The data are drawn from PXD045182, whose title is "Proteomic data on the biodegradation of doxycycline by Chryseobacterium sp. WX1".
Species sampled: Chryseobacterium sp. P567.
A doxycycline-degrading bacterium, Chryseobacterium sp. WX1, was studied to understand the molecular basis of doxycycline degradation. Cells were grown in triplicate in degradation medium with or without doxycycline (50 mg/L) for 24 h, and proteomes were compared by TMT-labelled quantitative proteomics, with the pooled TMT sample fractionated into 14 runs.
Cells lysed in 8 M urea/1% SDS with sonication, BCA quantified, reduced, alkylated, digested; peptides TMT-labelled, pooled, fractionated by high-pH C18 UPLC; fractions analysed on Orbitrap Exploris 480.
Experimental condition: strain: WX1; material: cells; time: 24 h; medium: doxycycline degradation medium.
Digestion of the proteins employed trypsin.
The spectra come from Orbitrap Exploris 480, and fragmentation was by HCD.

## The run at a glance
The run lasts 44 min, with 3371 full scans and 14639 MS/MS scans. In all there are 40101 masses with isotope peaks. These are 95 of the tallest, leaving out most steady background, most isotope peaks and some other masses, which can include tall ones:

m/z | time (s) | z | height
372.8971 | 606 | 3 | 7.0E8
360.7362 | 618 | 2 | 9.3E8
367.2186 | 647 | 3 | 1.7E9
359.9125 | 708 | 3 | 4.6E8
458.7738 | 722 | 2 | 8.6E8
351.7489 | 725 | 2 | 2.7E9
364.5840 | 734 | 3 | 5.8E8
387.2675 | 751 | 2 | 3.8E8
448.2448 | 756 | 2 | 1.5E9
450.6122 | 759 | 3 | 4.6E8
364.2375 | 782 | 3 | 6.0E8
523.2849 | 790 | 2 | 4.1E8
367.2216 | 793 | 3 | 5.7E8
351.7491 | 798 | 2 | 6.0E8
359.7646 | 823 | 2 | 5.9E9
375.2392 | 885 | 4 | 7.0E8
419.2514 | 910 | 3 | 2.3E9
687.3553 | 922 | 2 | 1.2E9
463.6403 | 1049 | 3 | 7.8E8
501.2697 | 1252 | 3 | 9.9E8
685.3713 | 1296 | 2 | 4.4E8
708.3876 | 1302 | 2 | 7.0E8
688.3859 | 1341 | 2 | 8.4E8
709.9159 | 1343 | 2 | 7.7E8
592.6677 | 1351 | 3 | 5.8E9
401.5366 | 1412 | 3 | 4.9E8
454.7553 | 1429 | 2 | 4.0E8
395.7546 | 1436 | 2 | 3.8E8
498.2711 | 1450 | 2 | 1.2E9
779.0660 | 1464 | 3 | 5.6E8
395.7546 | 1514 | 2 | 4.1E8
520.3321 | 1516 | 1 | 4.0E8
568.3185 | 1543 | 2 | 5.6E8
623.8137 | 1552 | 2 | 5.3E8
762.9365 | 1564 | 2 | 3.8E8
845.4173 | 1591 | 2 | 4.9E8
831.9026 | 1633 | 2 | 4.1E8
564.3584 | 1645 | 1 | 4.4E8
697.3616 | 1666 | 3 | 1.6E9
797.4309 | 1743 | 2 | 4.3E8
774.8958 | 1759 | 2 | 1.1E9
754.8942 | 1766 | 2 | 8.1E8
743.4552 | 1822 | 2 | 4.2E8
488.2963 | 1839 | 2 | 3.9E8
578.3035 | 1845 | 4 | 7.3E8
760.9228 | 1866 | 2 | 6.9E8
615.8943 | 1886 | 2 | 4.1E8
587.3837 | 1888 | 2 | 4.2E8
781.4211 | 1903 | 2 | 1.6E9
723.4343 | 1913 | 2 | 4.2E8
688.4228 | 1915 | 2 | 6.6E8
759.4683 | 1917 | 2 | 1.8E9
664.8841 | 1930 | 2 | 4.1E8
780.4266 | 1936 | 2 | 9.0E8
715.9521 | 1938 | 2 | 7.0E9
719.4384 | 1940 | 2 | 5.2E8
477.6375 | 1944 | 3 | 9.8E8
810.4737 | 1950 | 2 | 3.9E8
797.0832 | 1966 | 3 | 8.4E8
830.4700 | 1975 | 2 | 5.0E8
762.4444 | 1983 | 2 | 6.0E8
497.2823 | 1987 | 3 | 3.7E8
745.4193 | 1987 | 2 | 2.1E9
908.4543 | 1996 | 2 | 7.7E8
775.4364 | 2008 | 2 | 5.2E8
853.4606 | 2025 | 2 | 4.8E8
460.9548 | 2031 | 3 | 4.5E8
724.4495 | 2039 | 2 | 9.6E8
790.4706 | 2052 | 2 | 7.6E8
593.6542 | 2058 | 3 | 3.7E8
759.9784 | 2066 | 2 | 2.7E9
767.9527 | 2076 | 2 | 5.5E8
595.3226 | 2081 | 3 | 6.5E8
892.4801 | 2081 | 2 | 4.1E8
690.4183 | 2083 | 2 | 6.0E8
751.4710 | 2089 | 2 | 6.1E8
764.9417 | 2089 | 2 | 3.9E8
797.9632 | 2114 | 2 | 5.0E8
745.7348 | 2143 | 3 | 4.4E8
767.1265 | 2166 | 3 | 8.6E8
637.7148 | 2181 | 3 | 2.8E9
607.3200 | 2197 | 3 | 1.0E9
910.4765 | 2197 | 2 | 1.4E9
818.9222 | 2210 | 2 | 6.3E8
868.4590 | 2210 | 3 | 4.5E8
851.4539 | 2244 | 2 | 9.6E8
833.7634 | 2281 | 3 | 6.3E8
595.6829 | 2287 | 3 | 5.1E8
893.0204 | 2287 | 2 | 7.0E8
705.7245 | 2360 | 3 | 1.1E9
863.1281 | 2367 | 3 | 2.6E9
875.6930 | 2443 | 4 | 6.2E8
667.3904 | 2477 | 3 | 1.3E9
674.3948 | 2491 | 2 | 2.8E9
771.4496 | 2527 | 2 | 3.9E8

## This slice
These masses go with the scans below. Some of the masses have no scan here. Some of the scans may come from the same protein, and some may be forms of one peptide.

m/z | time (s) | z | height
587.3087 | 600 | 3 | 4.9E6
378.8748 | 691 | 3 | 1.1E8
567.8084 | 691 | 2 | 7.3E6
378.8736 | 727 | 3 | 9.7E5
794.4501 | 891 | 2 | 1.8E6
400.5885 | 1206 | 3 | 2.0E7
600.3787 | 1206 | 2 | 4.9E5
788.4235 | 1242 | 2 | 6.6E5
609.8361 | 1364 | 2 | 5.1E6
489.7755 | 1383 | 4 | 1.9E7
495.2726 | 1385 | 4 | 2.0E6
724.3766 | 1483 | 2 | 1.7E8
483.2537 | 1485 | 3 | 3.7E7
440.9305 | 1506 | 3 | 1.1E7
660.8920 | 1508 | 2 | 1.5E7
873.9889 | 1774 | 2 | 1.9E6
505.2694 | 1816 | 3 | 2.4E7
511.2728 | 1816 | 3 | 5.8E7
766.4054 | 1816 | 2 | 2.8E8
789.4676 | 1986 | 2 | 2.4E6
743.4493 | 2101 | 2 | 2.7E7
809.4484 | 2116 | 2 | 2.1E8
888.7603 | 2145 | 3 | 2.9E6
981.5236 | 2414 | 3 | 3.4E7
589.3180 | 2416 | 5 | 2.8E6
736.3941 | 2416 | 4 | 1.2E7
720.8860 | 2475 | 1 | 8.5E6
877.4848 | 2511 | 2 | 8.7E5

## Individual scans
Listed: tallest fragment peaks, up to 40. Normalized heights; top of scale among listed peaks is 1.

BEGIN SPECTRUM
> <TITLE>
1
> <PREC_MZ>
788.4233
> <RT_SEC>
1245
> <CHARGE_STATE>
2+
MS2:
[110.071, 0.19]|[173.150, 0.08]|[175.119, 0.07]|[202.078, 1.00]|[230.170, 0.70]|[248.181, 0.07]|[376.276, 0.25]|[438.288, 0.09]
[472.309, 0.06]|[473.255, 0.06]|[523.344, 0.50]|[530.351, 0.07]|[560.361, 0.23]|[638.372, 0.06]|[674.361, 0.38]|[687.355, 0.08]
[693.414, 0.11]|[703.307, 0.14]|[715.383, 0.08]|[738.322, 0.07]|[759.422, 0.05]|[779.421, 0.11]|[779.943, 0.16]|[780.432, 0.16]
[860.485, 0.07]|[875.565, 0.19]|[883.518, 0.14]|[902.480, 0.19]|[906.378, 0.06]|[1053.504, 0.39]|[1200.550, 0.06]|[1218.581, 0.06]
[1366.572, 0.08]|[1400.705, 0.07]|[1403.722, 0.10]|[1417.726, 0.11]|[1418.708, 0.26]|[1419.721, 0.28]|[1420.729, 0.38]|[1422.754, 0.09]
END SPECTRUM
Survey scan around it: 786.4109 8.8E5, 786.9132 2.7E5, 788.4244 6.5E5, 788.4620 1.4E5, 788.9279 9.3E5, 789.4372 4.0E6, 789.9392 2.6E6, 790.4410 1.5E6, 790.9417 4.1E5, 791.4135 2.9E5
ID: K(+229.16)NSDYTDFK(+229.16) - tentative, 60% / (+229.16)-KNSDYTDFK(+229.16) - doubtful, 30%
From: Uncharacterized protein (AOB46_12840, A0A0N0ZV82, Chryseobacterium indologenes)
Interpreted peaks (first sequence): [(376.276, "y1"), (523.344, "y2"), (638.372, "y3"), (902.480, "y5"), (1218.581, "y8"), (472.309, "b2"), (674.361, "b4"), (1053.504, "b7"), (779.421, "precursor-18^2"), (230.170, "tag ion")]

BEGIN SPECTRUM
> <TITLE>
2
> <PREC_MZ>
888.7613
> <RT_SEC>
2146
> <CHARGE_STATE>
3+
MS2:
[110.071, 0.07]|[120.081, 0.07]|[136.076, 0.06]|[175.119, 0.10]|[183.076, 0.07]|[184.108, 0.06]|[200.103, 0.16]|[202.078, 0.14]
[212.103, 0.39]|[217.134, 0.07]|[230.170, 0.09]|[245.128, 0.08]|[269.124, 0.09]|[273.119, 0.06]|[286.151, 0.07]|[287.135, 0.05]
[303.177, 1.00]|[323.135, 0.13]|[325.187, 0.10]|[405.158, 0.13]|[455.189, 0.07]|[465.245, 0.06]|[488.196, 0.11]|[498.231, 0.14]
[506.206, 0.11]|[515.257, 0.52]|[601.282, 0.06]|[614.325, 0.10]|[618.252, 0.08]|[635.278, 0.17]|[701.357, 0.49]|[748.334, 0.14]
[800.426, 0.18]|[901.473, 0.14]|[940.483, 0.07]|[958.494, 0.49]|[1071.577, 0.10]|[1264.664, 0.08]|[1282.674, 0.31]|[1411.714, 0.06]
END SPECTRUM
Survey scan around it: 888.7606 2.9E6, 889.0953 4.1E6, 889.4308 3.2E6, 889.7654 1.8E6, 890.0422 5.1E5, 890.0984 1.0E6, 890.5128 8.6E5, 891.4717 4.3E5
ID: AQSANYPFC(+57.02)TIEPNLGTVSVPDQR - confident, 99%
From: Ribosome-binding ATPase YchF (ychF, A0A411DMJ1, Chryseobacterium indologenes)
Interpreted peaks: [(175.119, "y1"), (303.177, "y2"), (515.257, "y4"), (614.325, "y5"), (701.357, "y6"), (800.426, "y7"), (901.473, "y8"), (958.494, "y9"), (1071.577, "y10"), (1282.674, "y12"), (1411.714, "y13"), (200.103, "b2"), (287.135, "b3"), (635.278, "b6"), (286.151, "y2-17"), (498.231, "y4-17"), (940.483, "y9-18"), (1264.664, "y12-18"), (183.076, "b2-17"), (269.124, "b3-18"), (455.189, "b5-17"), (618.252, "b6-17"), (184.108, "internal PN-28"), (212.103, "internal PN"), (217.134, "internal PF-28"), (245.128, "internal PF"), (273.119, "internal SAN"), (325.187, "internal PNL"), (405.158, "internal PFC(+57.02)"), (506.206, "internal PFC(+57.02)T"), (748.334, "internal PFC(+57.02)TIE"), (120.081, "F immonium"), (136.076, "Y immonium")]

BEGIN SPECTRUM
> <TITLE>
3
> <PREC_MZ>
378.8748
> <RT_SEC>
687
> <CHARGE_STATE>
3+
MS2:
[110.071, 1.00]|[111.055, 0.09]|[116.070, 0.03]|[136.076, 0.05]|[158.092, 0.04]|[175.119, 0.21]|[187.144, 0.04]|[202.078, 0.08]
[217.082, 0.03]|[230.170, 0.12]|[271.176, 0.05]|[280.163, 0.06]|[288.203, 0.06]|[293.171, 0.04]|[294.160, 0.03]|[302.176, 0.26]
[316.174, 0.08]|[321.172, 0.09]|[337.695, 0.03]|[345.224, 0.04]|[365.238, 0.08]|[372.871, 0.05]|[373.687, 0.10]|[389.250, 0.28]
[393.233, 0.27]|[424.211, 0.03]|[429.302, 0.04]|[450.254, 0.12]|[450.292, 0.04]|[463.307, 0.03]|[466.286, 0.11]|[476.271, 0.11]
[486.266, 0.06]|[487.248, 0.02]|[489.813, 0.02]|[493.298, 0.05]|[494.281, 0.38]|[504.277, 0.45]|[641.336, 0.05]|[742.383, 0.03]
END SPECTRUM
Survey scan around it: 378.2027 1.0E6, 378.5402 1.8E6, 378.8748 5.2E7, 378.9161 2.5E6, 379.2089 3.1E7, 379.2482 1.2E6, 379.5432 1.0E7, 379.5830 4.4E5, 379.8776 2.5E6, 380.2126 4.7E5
ID: (+229.16)-YTHDTIR - confident, 99%
From: Bifunctional aconitate hydratase 2/2-methylisocitrate dehydratase (EU348_13130, A0A411DP37, Chryseobacterium indologenes)
Interpreted peaks: [(175.119, "y1"), (288.203, "y2"), (389.250, "y3"), (504.277, "y4"), (641.336, "y5"), (321.172, "y5^2"), (742.383, "y6"), (393.233, "b1"), (494.281, "b2"), (316.174, "b3^2"), (373.687, "b4^2"), (424.211, "b5^2"), (158.092, "y1-17"), (271.176, "y2-17"), (486.266, "y4-18"), (487.248, "y4-17"), (476.271, "b2-18"), (365.238, "a1"), (466.286, "a2"), (372.871, "precursor-18^3"), (217.082, "internal DT"), (110.071, "H immonium"), (136.076, "Y immonium"), (230.170, "tag ion")]

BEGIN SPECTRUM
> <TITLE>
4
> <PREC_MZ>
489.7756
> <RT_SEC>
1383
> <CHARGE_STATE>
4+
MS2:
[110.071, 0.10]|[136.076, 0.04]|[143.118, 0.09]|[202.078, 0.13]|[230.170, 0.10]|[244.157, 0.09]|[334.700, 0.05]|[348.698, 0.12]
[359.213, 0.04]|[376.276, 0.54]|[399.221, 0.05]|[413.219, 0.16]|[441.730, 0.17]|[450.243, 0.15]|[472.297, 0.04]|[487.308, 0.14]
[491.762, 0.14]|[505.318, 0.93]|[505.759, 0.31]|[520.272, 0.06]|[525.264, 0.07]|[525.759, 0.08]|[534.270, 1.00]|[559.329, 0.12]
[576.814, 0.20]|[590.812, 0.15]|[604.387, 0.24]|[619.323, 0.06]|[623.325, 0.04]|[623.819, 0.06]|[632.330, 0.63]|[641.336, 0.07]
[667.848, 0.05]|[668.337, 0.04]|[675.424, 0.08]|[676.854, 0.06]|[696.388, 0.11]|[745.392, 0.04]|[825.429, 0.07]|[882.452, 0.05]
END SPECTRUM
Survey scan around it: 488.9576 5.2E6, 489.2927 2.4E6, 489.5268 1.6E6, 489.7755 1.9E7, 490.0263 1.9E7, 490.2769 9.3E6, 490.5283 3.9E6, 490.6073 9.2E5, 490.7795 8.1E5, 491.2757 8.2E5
ID: (+229.16)-EISHEGQGLTAVEK(+229.16) - confident, 99%
From: Bifunctional aconitate hydratase 2/2-methylisocitrate dehydratase (EU348_13130, A0A411DP37, Chryseobacterium indologenes)
Interpreted peaks: [(376.276, "y1"), (505.318, "y2"), (604.387, "y3"), (675.424, "y4"), (359.213, "b1"), (472.297, "b2"), (559.329, "b3"), (696.388, "b4"), (348.698, "b4^2"), (825.429, "b5"), (413.219, "b5^2"), (882.452, "b6"), (441.730, "b6^2"), (505.759, "b7^2"), (534.270, "b8^2"), (590.812, "b9^2"), (641.336, "b10^2"), (676.854, "b11^2"), (487.308, "y2-18"), (244.157, "y2-18^2"), (525.264, "b8-18^2"), (525.759, "b8-17^2"), (632.330, "b10-18^2"), (667.848, "b11-18^2"), (668.337, "b11-17^2"), (110.071, "H immonium"), (230.170, "tag ion")]

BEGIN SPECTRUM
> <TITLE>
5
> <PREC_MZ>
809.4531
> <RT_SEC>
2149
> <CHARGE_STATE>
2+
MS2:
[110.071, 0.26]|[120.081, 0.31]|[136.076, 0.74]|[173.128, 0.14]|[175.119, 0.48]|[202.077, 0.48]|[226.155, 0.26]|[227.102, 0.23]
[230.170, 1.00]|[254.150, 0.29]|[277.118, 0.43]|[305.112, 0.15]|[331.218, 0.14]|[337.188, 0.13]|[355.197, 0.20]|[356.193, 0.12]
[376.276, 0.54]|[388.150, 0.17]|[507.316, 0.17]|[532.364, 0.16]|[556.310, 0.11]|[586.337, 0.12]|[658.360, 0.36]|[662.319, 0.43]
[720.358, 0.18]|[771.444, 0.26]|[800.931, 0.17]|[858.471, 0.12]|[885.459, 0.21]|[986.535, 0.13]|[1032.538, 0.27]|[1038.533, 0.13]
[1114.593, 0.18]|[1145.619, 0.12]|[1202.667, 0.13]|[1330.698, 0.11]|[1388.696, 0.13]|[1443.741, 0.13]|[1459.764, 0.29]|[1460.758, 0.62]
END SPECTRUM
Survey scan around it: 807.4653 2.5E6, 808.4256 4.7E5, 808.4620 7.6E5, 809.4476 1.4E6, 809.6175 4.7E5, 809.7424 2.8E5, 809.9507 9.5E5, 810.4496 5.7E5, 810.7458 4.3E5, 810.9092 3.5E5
ID: (+229.16)-GEGLGNQFLANIR - fairly confident, 90%
From: Ribosome-binding ATPase YchF (ychF, A0A411DMJ1, Chryseobacterium indologenes)
Interpreted peaks: [(175.119, "y1"), (1202.667, "y11"), (586.337, "b4"), (885.459, "b7"), (1032.538, "b8"), (1145.619, "b9"), (1330.698, "b11"), (800.931, "precursor-17^2"), (120.081, "F immonium"), (230.170, "tag ion")]

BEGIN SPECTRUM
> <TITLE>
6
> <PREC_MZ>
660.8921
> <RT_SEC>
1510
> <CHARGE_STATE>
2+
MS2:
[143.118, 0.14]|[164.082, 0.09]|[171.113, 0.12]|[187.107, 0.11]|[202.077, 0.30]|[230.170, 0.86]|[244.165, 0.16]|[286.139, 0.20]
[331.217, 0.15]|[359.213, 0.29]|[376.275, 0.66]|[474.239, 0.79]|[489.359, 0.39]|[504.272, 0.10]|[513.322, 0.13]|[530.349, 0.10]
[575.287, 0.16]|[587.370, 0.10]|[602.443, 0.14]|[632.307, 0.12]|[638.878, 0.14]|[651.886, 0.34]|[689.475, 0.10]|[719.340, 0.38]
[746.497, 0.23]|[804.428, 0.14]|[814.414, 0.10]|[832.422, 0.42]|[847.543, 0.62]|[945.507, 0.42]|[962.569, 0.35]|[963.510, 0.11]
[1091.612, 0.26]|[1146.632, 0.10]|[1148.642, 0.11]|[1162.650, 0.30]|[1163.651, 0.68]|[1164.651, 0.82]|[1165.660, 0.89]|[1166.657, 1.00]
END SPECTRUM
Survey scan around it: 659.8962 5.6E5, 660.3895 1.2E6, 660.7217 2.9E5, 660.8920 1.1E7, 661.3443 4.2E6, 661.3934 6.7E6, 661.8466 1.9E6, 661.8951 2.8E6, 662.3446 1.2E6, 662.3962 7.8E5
ID: (+229.16)-EDTGSILK(+229.16) - confident, 99%
From: Uncharacterized protein (EU348_19125, A0A411DS15, Chryseobacterium indologenes)
Interpreted peaks: [(376.275, "y1"), (489.359, "y2"), (602.443, "y3"), (689.475, "y4"), (746.497, "y5"), (847.543, "y6"), (962.569, "y7"), (359.213, "b1"), (474.239, "b2"), (575.287, "b3"), (632.307, "b4"), (719.340, "b5"), (832.422, "b6"), (945.507, "b7"), (814.414, "b6-18"), (331.217, "a1"), (804.428, "a6"), (651.886, "precursor-18^2"), (230.170, "tag ion")]

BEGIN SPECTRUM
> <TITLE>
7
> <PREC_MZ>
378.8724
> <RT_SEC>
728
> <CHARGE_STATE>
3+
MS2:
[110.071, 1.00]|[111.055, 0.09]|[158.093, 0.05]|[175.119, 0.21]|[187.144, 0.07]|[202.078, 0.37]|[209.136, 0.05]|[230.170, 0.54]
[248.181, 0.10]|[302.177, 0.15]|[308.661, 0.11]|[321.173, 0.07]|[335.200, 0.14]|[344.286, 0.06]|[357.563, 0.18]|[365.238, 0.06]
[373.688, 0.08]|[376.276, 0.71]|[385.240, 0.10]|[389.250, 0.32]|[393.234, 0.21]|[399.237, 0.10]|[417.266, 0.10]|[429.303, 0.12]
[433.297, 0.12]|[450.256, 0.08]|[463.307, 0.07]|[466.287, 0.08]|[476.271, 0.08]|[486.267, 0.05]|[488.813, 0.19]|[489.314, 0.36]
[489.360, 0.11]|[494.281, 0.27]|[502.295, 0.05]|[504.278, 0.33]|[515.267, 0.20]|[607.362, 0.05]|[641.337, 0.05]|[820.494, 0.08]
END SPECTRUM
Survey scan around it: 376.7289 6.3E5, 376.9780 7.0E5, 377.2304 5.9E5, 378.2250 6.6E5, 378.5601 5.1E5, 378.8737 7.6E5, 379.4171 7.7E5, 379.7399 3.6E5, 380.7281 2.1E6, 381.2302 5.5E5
Same precursor as scan 3. The peaks in common include that scan's b1, b2, b4^2, y1, y3, y4, y5 and y5^2.
ID: (+229.16)-YTHDTIR - fairly confident, 90%
From: Bifunctional aconitate hydratase 2/2-methylisocitrate dehydratase (EU348_13130, A0A411DP37, Chryseobacterium indologenes)
Interpreted peaks: [(175.119, "y1"), (389.250, "y3"), (504.278, "y4"), (641.337, "y5"), (321.173, "y5^2"), (393.234, "b1"), (494.281, "b2"), (373.688, "b4^2"), (158.093, "y1-17"), (486.267, "y4-18"), (476.271, "b2-18"), (365.238, "a1"), (466.287, "a2"), (110.071, "H immonium"), (230.170, "tag ion")]

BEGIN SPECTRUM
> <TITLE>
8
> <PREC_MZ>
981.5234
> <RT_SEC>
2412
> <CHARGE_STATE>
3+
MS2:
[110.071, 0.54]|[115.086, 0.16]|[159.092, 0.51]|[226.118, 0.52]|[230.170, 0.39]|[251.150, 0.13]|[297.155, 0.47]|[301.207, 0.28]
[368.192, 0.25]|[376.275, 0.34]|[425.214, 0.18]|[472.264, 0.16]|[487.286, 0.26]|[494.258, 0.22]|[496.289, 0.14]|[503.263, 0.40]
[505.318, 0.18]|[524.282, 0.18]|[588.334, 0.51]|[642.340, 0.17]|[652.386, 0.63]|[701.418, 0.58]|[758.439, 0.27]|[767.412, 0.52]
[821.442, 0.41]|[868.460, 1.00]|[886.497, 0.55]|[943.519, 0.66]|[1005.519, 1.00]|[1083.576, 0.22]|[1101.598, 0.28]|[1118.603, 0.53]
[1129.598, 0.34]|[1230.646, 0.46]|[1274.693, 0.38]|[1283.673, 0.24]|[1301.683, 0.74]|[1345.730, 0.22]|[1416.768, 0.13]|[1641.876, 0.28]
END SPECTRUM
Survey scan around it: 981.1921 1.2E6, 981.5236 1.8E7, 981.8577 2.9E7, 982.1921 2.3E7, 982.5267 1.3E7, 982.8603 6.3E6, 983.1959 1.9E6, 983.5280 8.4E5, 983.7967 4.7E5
ID: (+229.16)-AWTIGQGWTAPQAAGVIHTDFEK(+229.16) - confident, 99%
From: Ribosome-binding ATPase YchF (ychF, A0A411DMJ1, Chryseobacterium indologenes)
Interpreted peaks: [(376.275, "y1"), (505.318, "y2"), (652.386, "y3"), (767.412, "y4"), (868.460, "y5"), (1005.519, "y6"), (503.263, "y6^2"), (1118.603, "y7"), (1274.693, "y9"), (1345.730, "y10"), (1416.768, "y11"), (1641.876, "y13"), (821.442, "y13^2"), (301.207, "b1"), (487.286, "b2"), (588.334, "b3"), (701.418, "b4"), (758.439, "b5"), (886.497, "b6"), (943.519, "b7"), (1129.598, "b8"), (1230.646, "b9"), (1301.683, "b10"), (494.258, "y6-18^2"), (1283.673, "b10-18"), (1101.598, "a8"), (226.118, "internal PQ"), (251.150, "internal IH"), (297.155, "internal APQ"), (368.192, "internal APQA"), (425.214, "internal PQAAG"), (524.282, "internal PQAAGV"), (110.071, "H immonium"), (159.092, "W immonium"), (230.170, "tag ion")]

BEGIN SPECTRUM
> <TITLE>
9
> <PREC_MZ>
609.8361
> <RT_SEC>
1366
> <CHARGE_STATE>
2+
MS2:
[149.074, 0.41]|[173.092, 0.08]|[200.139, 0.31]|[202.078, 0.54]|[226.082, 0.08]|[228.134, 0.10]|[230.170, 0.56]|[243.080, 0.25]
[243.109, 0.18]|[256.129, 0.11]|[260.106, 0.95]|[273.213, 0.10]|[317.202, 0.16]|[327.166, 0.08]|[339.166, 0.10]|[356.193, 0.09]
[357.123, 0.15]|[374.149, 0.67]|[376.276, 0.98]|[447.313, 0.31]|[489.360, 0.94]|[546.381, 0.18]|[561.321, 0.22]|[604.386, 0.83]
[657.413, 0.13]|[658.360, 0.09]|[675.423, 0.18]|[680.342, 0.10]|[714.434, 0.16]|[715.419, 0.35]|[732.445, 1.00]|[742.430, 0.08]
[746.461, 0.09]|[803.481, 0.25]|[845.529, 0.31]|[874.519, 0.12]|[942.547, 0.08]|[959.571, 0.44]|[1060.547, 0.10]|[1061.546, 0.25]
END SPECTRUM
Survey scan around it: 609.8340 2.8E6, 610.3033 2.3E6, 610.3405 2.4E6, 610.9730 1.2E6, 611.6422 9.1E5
ID: MQNIQDLK(+229.16) - confident, 99%
From: Uncharacterized protein (EU348_19125, A0A411DS15, Chryseobacterium indologenes)
Interpreted peaks: [(376.276, "y1"), (489.360, "y2"), (604.386, "y3"), (732.445, "y4"), (845.529, "y5"), (959.571, "y6"), (260.106, "b2"), (374.149, "b3"), (714.434, "y4-18"), (715.419, "y4-17"), (942.547, "y6-17"), (243.080, "b2-17"), (357.123, "b3-17"), (200.139, "internal NI-28"), (228.134, "internal NI"), (243.109, "internal QN"), (356.193, "internal QNI"), (230.170, "tag ion")]

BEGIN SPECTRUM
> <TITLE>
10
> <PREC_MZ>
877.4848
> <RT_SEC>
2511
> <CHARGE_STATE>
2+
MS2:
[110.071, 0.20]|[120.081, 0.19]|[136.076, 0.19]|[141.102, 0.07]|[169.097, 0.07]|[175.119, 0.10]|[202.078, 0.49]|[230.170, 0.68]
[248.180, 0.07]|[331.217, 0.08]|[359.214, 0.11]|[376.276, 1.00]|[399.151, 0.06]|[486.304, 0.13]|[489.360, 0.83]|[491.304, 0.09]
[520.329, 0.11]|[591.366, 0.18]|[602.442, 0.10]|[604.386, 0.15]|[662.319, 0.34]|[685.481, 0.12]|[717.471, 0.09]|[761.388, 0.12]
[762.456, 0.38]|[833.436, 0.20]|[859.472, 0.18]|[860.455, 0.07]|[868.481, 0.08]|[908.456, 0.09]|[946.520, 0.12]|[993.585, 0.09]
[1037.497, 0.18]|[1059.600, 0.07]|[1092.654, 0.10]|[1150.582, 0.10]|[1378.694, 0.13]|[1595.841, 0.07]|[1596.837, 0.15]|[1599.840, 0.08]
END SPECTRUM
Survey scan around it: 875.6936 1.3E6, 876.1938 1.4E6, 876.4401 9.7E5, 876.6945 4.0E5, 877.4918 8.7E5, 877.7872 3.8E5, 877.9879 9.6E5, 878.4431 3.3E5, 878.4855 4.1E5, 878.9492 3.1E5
ID: (+229.16)-ESTDVFELLDK(+229.16) - confident, 99%
From: Replicative DNA helicase (AOB46_07955, A0A0N1KU33, Chryseobacterium indologenes)
Interpreted peaks: [(376.276, "y1"), (491.304, "y2"), (604.386, "y3"), (717.471, "y4"), (993.585, "y6"), (1092.654, "y7"), (359.214, "b1"), (662.319, "b4"), (761.388, "b5"), (908.456, "b6"), (1037.497, "b7"), (1150.582, "b8"), (1378.694, "b10"), (331.217, "a1"), (868.481, "precursor-18^2"), (120.081, "F immonium"), (230.170, "tag ion")]

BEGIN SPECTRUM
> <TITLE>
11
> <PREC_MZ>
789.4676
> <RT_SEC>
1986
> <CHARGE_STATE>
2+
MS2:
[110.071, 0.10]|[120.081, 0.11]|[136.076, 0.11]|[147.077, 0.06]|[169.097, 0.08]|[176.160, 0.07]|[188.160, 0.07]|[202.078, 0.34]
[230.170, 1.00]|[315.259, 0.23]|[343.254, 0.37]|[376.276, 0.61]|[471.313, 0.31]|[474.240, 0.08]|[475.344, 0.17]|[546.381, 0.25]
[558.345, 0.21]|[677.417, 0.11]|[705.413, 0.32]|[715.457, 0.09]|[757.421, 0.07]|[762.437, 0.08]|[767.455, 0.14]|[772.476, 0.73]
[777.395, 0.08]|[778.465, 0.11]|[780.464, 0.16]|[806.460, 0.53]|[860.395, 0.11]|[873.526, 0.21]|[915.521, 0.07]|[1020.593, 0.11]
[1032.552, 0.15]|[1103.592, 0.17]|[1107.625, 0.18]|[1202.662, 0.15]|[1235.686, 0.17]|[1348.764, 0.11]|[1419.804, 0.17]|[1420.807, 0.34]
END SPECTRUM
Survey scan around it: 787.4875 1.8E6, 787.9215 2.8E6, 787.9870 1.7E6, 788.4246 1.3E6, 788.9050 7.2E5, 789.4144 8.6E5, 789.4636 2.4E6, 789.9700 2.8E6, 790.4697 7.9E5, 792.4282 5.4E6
ID: (+229.16)-LQSFTPEAVK(+229.16) - confident, 99%
From: DUF4199 domain-containing protein (EU348_11400, A0A411DN55, Chryseobacterium indologenes)
Interpreted peaks: [(376.276, "y1"), (475.344, "y2"), (546.381, "y3"), (772.476, "y5"), (873.526, "y6"), (1020.593, "y7"), (1107.625, "y8"), (1235.686, "y9"), (343.254, "b1"), (471.313, "b2"), (558.345, "b3"), (705.413, "b4"), (806.460, "b5"), (1032.552, "b7"), (1103.592, "b8"), (1202.662, "b9"), (315.259, "a1"), (677.417, "a4"), (778.465, "a5"), (780.464, "precursor-18^2"), (120.081, "F immonium"), (230.170, "tag ion")]

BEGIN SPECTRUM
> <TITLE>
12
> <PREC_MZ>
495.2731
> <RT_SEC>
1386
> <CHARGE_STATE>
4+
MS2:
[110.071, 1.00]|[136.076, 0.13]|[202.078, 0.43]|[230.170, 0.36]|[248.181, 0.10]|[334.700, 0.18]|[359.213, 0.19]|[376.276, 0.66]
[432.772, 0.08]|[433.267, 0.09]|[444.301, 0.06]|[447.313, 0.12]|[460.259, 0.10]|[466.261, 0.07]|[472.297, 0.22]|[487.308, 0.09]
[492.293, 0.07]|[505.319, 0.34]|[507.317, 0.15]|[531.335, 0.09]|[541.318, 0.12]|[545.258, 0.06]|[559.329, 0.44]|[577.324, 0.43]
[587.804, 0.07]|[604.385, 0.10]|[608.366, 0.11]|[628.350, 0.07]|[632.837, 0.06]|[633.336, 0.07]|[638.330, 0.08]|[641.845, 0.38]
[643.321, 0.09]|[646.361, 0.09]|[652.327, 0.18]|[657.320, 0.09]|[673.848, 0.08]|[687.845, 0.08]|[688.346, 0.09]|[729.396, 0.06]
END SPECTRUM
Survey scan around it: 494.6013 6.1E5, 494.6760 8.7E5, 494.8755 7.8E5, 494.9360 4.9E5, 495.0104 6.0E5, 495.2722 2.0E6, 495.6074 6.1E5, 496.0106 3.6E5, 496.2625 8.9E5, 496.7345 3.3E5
Compared with scan 4, this peptide measures about 21.99 Da heavier. The peaks in common include scan 4's b1, b2, b3, y1, y2 and y3. Moved by the same mass, divided by the ion's charge: scan 4's b8^2 to 545.258, b10^2 to 652.327, b11^2 to 687.845.
ID: (+229.16)-EISHEGQGLTAVEK(+229.16) with a sodium ion in place of a proton (+21.982 Da) (unlocalised) - fairly confident, 90%
From: Bifunctional aconitate hydratase 2/2-methylisocitrate dehydratase (EU348_13130, A0A411DP37, Chryseobacterium indologenes)
Interpreted peaks: [(376.276, "y1"), (505.319, "y2"), (604.385, "y3"), (641.845, "y10^2"), (359.213, "b1"), (472.297, "b2"), (559.329, "b3"), (545.258, "b8^2"), (652.327, "b10^2"), (687.845, "b11^2"), (487.308, "y2-18"), (632.837, "y10-18^2"), (633.336, "y10-17^2"), (541.318, "b3-18"), (643.321, "b10-18^2"), (444.301, "a2"), (531.335, "a3"), (110.071, "H immonium"), (230.170, "tag ion"), (688.346, "b11^2+i")]

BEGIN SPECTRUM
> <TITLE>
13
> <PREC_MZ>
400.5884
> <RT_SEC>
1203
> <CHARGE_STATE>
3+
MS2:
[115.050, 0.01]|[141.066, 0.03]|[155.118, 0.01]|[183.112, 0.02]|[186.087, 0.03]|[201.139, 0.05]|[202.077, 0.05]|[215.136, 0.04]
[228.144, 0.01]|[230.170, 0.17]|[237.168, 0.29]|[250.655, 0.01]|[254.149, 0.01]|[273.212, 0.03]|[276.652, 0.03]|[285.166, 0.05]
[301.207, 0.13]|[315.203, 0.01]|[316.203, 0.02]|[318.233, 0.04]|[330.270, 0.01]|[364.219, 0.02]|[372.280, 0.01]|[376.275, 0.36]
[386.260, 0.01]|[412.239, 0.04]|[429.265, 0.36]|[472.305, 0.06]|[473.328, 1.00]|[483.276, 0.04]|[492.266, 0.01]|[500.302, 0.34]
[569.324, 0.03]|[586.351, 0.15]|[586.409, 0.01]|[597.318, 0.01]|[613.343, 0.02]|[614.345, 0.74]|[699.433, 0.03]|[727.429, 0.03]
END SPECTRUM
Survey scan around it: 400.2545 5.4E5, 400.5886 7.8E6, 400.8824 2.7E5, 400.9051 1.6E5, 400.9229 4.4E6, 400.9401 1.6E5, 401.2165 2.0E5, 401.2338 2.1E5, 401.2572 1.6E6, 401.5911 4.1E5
ID: (+229.16)-AQANIPK(+229.16) - confident, 99%
From: Bifunctional aconitate hydratase 2/2-methylisocitrate dehydratase (EU348_13130, A0A411DP37, Chryseobacterium indologenes)
Interpreted peaks: [(376.275, "y1"), (473.328, "y2"), (237.168, "y2^2"), (586.409, "y3"), (301.207, "b1"), (429.265, "b2"), (500.302, "b3"), (614.345, "b4"), (727.429, "b5"), (412.239, "b2-17"), (483.276, "b3-17"), (597.318, "b4-17"), (273.212, "a1"), (472.305, "a3"), (586.351, "a4"), (699.433, "a5"), (186.087, "internal AN"), (230.170, "tag ion")]

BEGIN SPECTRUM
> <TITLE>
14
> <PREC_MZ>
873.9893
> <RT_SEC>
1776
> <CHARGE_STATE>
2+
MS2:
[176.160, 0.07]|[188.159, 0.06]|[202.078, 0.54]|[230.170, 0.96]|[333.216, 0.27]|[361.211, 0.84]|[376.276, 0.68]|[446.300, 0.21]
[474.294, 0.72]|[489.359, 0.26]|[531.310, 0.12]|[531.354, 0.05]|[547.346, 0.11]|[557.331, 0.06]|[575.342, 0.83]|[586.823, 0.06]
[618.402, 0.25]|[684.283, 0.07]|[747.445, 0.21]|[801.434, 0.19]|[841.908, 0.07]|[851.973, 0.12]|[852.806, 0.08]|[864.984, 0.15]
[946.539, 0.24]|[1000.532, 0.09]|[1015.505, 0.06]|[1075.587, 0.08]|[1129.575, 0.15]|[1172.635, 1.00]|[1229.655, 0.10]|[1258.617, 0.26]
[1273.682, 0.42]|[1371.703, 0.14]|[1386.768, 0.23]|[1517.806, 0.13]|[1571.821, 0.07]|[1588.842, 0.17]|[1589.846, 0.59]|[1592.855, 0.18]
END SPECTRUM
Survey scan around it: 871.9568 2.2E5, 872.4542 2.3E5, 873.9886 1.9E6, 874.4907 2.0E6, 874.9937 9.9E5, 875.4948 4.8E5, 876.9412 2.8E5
ID: (+229.16)-MITPEAQEEIK(+229.16) - confident, 99%
From: Bifunctional aconitate hydratase 2/2-methylisocitrate dehydratase (EU348_13130, A0A411DP37, Chryseobacterium indologenes)
Interpreted peaks: [(376.276, "y1"), (489.359, "y2"), (618.402, "y3"), (747.445, "y4"), (946.539, "y6"), (1075.587, "y7"), (1172.635, "y8"), (586.823, "y8^2"), (1273.682, "y9"), (1386.768, "y10"), (361.211, "b1"), (474.294, "b2"), (575.342, "b3"), (801.434, "b5"), (1000.532, "b7"), (1129.575, "b8"), (1258.617, "b9"), (1371.703, "b10"), (557.331, "b3-18"), (333.216, "a1"), (446.300, "a2"), (547.346, "a3"), (864.984, "precursor-18^2"), (684.283, "internal PEAQEE"), (230.170, "tag ion")]

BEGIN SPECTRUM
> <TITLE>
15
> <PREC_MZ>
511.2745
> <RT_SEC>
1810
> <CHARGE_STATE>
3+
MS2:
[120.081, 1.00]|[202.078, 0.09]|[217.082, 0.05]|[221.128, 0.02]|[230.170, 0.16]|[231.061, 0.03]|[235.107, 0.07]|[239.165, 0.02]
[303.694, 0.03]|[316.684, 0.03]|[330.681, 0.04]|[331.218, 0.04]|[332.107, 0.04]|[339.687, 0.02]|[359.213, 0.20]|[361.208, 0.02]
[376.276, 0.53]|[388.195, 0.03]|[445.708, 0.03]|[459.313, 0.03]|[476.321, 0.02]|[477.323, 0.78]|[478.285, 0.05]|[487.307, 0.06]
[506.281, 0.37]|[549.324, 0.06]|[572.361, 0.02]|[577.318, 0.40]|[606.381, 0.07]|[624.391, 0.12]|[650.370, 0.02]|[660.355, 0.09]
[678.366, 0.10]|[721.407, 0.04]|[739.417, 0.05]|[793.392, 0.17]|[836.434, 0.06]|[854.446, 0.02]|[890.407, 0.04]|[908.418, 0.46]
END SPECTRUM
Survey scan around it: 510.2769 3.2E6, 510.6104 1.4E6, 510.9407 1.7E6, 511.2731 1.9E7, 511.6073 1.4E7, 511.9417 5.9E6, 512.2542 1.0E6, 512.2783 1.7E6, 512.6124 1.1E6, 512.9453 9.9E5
ID: (+229.16)-EFATDDFTK(+229.16) - confident, 99%
From: a variant or close relative of Ribosome-binding ATPase YchF (ychF, A0A411DMJ1, Chryseobacterium indologenes)
Interpreted peaks: [(376.276, "y1"), (477.323, "y2"), (239.165, "y2^2"), (624.391, "y3"), (739.417, "y4"), (854.446, "y5"), (359.213, "b1"), (506.281, "b2"), (577.318, "b3"), (678.366, "b4"), (793.392, "b5"), (908.418, "b6"), (459.313, "y2-18"), (606.381, "y3-18"), (303.694, "y3-18^2"), (721.407, "y4-18"), (361.208, "y4-18^2"), (836.434, "y5-18"), (660.355, "b4-18"), (890.407, "b6-18"), (331.218, "a1"), (478.285, "a2"), (549.324, "a3"), (650.370, "a4"), (217.082, "internal TD"), (231.061, "internal DD"), (332.107, "internal TDD"), (120.081, "F immonium"), (230.170, "tag ion")]

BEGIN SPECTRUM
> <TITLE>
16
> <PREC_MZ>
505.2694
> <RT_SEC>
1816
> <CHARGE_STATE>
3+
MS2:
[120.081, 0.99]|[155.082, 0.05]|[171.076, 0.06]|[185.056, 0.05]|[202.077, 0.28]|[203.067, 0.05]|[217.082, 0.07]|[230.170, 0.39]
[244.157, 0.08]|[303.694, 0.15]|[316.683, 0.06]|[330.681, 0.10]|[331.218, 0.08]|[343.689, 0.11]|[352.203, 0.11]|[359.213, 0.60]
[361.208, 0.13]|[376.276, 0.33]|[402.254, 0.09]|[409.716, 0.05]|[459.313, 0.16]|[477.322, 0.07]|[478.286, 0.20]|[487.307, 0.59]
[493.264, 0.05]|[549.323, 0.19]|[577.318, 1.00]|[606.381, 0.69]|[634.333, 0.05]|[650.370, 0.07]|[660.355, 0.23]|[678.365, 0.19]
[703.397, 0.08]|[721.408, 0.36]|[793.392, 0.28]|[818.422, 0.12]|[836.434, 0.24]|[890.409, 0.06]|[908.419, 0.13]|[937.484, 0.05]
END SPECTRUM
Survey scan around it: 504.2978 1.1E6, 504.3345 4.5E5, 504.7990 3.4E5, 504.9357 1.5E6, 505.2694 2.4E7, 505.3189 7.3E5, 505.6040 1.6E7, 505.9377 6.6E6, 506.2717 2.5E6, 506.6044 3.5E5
Compared with scan 15, this peptide measures about 18.02 Da lighter. Recurring here: that scan's b1, b3, b4, b5, b6 and y1. Moved by the same mass: that scan's y2 to 459.313, y3 to 606.381, y4 to 721.408, y5 to 836.434.
ID: (+229.16)-EFATDDFT(-18.01)K(+229.16) - fairly confident, 90%
From: a variant or close relative of Ribosome-binding ATPase YchF (ychF, A0A411DMJ1, Chryseobacterium indologenes)
Interpreted peaks: [(376.276, "y1"), (459.313, "y2"), (606.381, "y3"), (303.694, "y3^2"), (721.408, "y4"), (361.208, "y4^2"), (836.434, "y5"), (937.484, "y6"), (359.213, "b1"), (577.318, "b3"), (678.365, "b4"), (793.392, "b5"), (908.419, "b6"), (703.397, "y4-18"), (352.203, "y4-18^2"), (818.422, "y5-18"), (409.716, "y5-18^2"), (660.355, "b4-18"), (890.409, "b6-18"), (331.218, "a1"), (478.286, "a2"), (549.323, "a3"), (650.370, "a4"), (217.082, "internal TD"), (120.081, "F immonium"), (230.170, "tag ion")]

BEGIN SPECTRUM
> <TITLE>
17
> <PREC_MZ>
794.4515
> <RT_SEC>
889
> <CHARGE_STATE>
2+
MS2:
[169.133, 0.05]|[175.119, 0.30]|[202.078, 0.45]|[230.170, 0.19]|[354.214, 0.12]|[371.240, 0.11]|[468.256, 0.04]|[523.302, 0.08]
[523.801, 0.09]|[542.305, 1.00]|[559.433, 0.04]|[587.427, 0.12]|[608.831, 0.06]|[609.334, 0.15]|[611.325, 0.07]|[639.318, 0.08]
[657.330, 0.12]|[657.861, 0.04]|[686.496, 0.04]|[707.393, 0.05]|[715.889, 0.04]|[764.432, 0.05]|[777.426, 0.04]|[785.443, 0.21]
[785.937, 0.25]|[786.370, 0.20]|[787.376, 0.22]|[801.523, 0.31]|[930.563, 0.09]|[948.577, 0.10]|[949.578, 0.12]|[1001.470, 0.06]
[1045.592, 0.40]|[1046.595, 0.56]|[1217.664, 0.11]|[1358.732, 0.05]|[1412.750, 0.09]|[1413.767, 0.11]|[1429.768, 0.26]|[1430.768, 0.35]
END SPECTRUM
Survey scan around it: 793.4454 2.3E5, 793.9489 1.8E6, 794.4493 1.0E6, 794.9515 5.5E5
ID: unidentified

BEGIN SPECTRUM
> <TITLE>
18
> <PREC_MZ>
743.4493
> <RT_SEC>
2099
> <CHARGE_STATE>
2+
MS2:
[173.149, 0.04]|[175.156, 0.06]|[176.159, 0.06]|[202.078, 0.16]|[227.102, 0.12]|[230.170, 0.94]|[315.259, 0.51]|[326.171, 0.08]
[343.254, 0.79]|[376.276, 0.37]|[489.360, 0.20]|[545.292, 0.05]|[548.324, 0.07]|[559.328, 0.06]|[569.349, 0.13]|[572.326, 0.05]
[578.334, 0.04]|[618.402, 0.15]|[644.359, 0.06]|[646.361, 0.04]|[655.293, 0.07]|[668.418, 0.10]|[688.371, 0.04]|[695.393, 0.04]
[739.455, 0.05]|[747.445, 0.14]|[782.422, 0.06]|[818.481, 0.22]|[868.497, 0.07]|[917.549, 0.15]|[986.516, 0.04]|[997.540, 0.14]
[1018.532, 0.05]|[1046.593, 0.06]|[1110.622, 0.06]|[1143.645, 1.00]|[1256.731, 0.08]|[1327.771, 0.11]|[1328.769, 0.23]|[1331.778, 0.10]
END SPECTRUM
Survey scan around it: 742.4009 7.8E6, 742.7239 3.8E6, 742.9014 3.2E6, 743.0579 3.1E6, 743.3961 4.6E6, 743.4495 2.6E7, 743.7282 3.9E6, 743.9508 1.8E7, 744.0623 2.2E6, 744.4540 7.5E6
ID: (+229.16)-LPEVAEEIK(+229.16) - confident, 99%
From: Bifunctional aconitate hydratase 2/2-methylisocitrate dehydratase (EU348_13130, A0A411DP37, Chryseobacterium indologenes)
Interpreted peaks: [(376.276, "y1"), (489.360, "y2"), (618.402, "y3"), (747.445, "y4"), (818.481, "y5"), (917.549, "y6"), (1046.593, "y7"), (1143.645, "y8"), (572.326, "y8^2"), (343.254, "b1"), (569.349, "b3"), (668.418, "b4"), (739.455, "b5"), (868.497, "b6"), (997.540, "b7"), (1110.622, "b8"), (315.259, "a1"), (227.102, "internal PE"), (326.171, "internal PEV"), (655.293, "internal PEVAEE"), (230.170, "tag ion")]

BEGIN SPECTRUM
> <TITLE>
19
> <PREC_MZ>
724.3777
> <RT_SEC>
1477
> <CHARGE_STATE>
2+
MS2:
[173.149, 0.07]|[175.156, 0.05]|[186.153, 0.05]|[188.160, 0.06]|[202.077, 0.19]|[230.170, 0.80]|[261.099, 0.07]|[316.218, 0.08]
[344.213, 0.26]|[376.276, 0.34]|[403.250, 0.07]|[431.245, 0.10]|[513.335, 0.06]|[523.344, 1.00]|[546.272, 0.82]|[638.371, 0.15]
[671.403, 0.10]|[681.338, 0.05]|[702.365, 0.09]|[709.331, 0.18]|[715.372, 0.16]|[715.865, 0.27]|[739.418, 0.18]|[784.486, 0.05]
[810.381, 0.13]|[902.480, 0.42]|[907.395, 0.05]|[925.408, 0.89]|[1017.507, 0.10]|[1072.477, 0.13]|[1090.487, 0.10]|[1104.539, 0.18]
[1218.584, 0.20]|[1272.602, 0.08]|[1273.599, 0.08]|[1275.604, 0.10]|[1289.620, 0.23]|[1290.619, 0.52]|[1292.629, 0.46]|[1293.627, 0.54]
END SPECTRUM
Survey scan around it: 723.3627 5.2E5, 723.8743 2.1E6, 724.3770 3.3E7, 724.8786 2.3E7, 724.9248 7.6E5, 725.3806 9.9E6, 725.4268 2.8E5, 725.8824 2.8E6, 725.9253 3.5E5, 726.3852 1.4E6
ID: (+229.16)-NSDYTDFK(+229.16) - confident, 99%
From: Uncharacterized protein (AOB46_12840, A0A0N0ZV82, Chryseobacterium indologenes)
Interpreted peaks: [(376.276, "y1"), (523.344, "y2"), (638.371, "y3"), (739.418, "y4"), (902.480, "y5"), (1017.507, "y6"), (1104.539, "y7"), (344.213, "b1"), (431.245, "b2"), (546.272, "b3"), (709.331, "b4"), (810.381, "b5"), (925.408, "b6"), (1072.477, "b7"), (907.395, "b6-18"), (316.218, "a1"), (403.250, "a2"), (681.338, "a4"), (715.372, "precursor-18^2"), (715.865, "precursor-17^2"), (230.170, "tag ion")]

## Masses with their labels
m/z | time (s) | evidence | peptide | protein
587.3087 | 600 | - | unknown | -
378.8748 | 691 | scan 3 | (+229.16)-YTHDTIR | Bifunctional aconitate hydratase 2/2-methylisocitrate dehydratase (A0A411DP37)
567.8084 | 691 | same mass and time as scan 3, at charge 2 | (+229.16)-YTHDTIR | Bifunctional aconitate hydratase 2/2-methylisocitrate dehydratase (A0A411DP37)
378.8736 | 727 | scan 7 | (+229.16)-YTHDTIR | Bifunctional aconitate hydratase 2/2-methylisocitrate dehydratase (A0A411DP37)
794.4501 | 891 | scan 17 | unknown | -
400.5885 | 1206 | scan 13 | (+229.16)-AQANIPK(+229.16) | Bifunctional aconitate hydratase 2/2-methylisocitrate dehydratase (A0A411DP37)
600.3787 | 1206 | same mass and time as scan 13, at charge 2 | (+229.16)-AQANIPK(+229.16) | Bifunctional aconitate hydratase 2/2-methylisocitrate dehydratase (A0A411DP37)
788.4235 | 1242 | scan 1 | K(+229.16)NSDYTDFK(+229.16) (site uncertain) | Uncharacterized protein (A0A0N0ZV82)
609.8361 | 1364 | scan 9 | MQNIQDLK(+229.16) | Uncharacterized protein (A0A411DS15)
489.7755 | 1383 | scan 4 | (+229.16)-EISHEGQGLTAVEK(+229.16) | Bifunctional aconitate hydratase 2/2-methylisocitrate dehydratase (A0A411DP37)
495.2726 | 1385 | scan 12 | (+229.16)-EISHEGQGLTAVEK(+229.16), carrying a sodium ion in place of a proton (+21.982 Da) at an undetermined site | Bifunctional aconitate hydratase 2/2-methylisocitrate dehydratase (A0A411DP37)
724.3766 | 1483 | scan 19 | (+229.16)-NSDYTDFK(+229.16) | Uncharacterized protein (A0A0N0ZV82)
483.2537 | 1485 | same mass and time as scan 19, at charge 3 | (+229.16)-NSDYTDFK(+229.16) | Uncharacterized protein (A0A0N0ZV82)
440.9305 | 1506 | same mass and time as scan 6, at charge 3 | (+229.16)-EDTGSILK(+229.16) | Uncharacterized protein (A0A411DS15)
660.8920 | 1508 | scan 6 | (+229.16)-EDTGSILK(+229.16) | Uncharacterized protein (A0A411DS15)
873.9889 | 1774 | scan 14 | (+229.16)-MITPEAQEEIK(+229.16) | Bifunctional aconitate hydratase 2/2-methylisocitrate dehydratase (A0A411DP37)
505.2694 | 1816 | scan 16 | (+229.16)-EFATDDFT(-18.01)K(+229.16) | a variant or close relative of ychF
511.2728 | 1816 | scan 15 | (+229.16)-EFATDDFTK(+229.16) | a variant or close relative of ychF
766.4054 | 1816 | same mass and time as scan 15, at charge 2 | (+229.16)-EFATDDFTK(+229.16) | a variant or close relative of ychF
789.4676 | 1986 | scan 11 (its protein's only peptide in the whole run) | (+229.16)-LQSFTPEAVK(+229.16) | DUF4199 domain-containing protein (A0A411DN55) (rests on one peptide)
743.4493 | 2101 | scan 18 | (+229.16)-LPEVAEEIK(+229.16) | Bifunctional aconitate hydratase 2/2-methylisocitrate dehydratase (A0A411DP37)
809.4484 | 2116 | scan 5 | (+229.16)-GEGLGNQFLANIR | ychF
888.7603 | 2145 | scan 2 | AQSANYPFC(+57.02)TIEPNLGTVSVPDQR | ychF
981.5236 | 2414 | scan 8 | (+229.16)-AWTIGQGWTAPQAAGVIHTDFEK(+229.16) | ychF
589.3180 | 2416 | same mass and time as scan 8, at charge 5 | (+229.16)-AWTIGQGWTAPQAAGVIHTDFEK(+229.16) | ychF
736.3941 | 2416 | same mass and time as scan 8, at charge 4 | (+229.16)-AWTIGQGWTAPQAAGVIHTDFEK(+229.16) | ychF
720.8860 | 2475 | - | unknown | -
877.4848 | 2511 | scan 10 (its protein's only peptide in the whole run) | (+229.16)-ESTDVFELLDK(+229.16) | Replicative DNA helicase (A0A0N1KU33) (rests on one peptide)

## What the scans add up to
- Scans 1 and 19: 2 peptides of Uncharacterized protein (AOB46_12840, A0A0N0ZV82, Chryseobacterium indologenes). These scans cover residues 126-134 of its 342 residues.
- Scans 2, 5, 8, 15 and 16: 4 peptides of Ribosome-binding ATPase YchF (ychF, A0A411DMJ1, Chryseobacterium indologenes) or of its close relatives.
- Scans 3, 4, 7, 12, 13, 14 and 18: 5 peptides of Bifunctional aconitate hydratase 2/2-methylisocitrate dehydratase (EU348_13130, A0A411DP37, Chryseobacterium indologenes). These scans cover residues 165-173, 208-218, 397-410, 482-488 and 731-737 of its 927 residues.
- Scans 6 and 9: 2 peptides of Uncharacterized protein (EU348_19125, A0A411DS15, Chryseobacterium indologenes). These scans cover residues 1-8 and 398-405 of its 492 residues.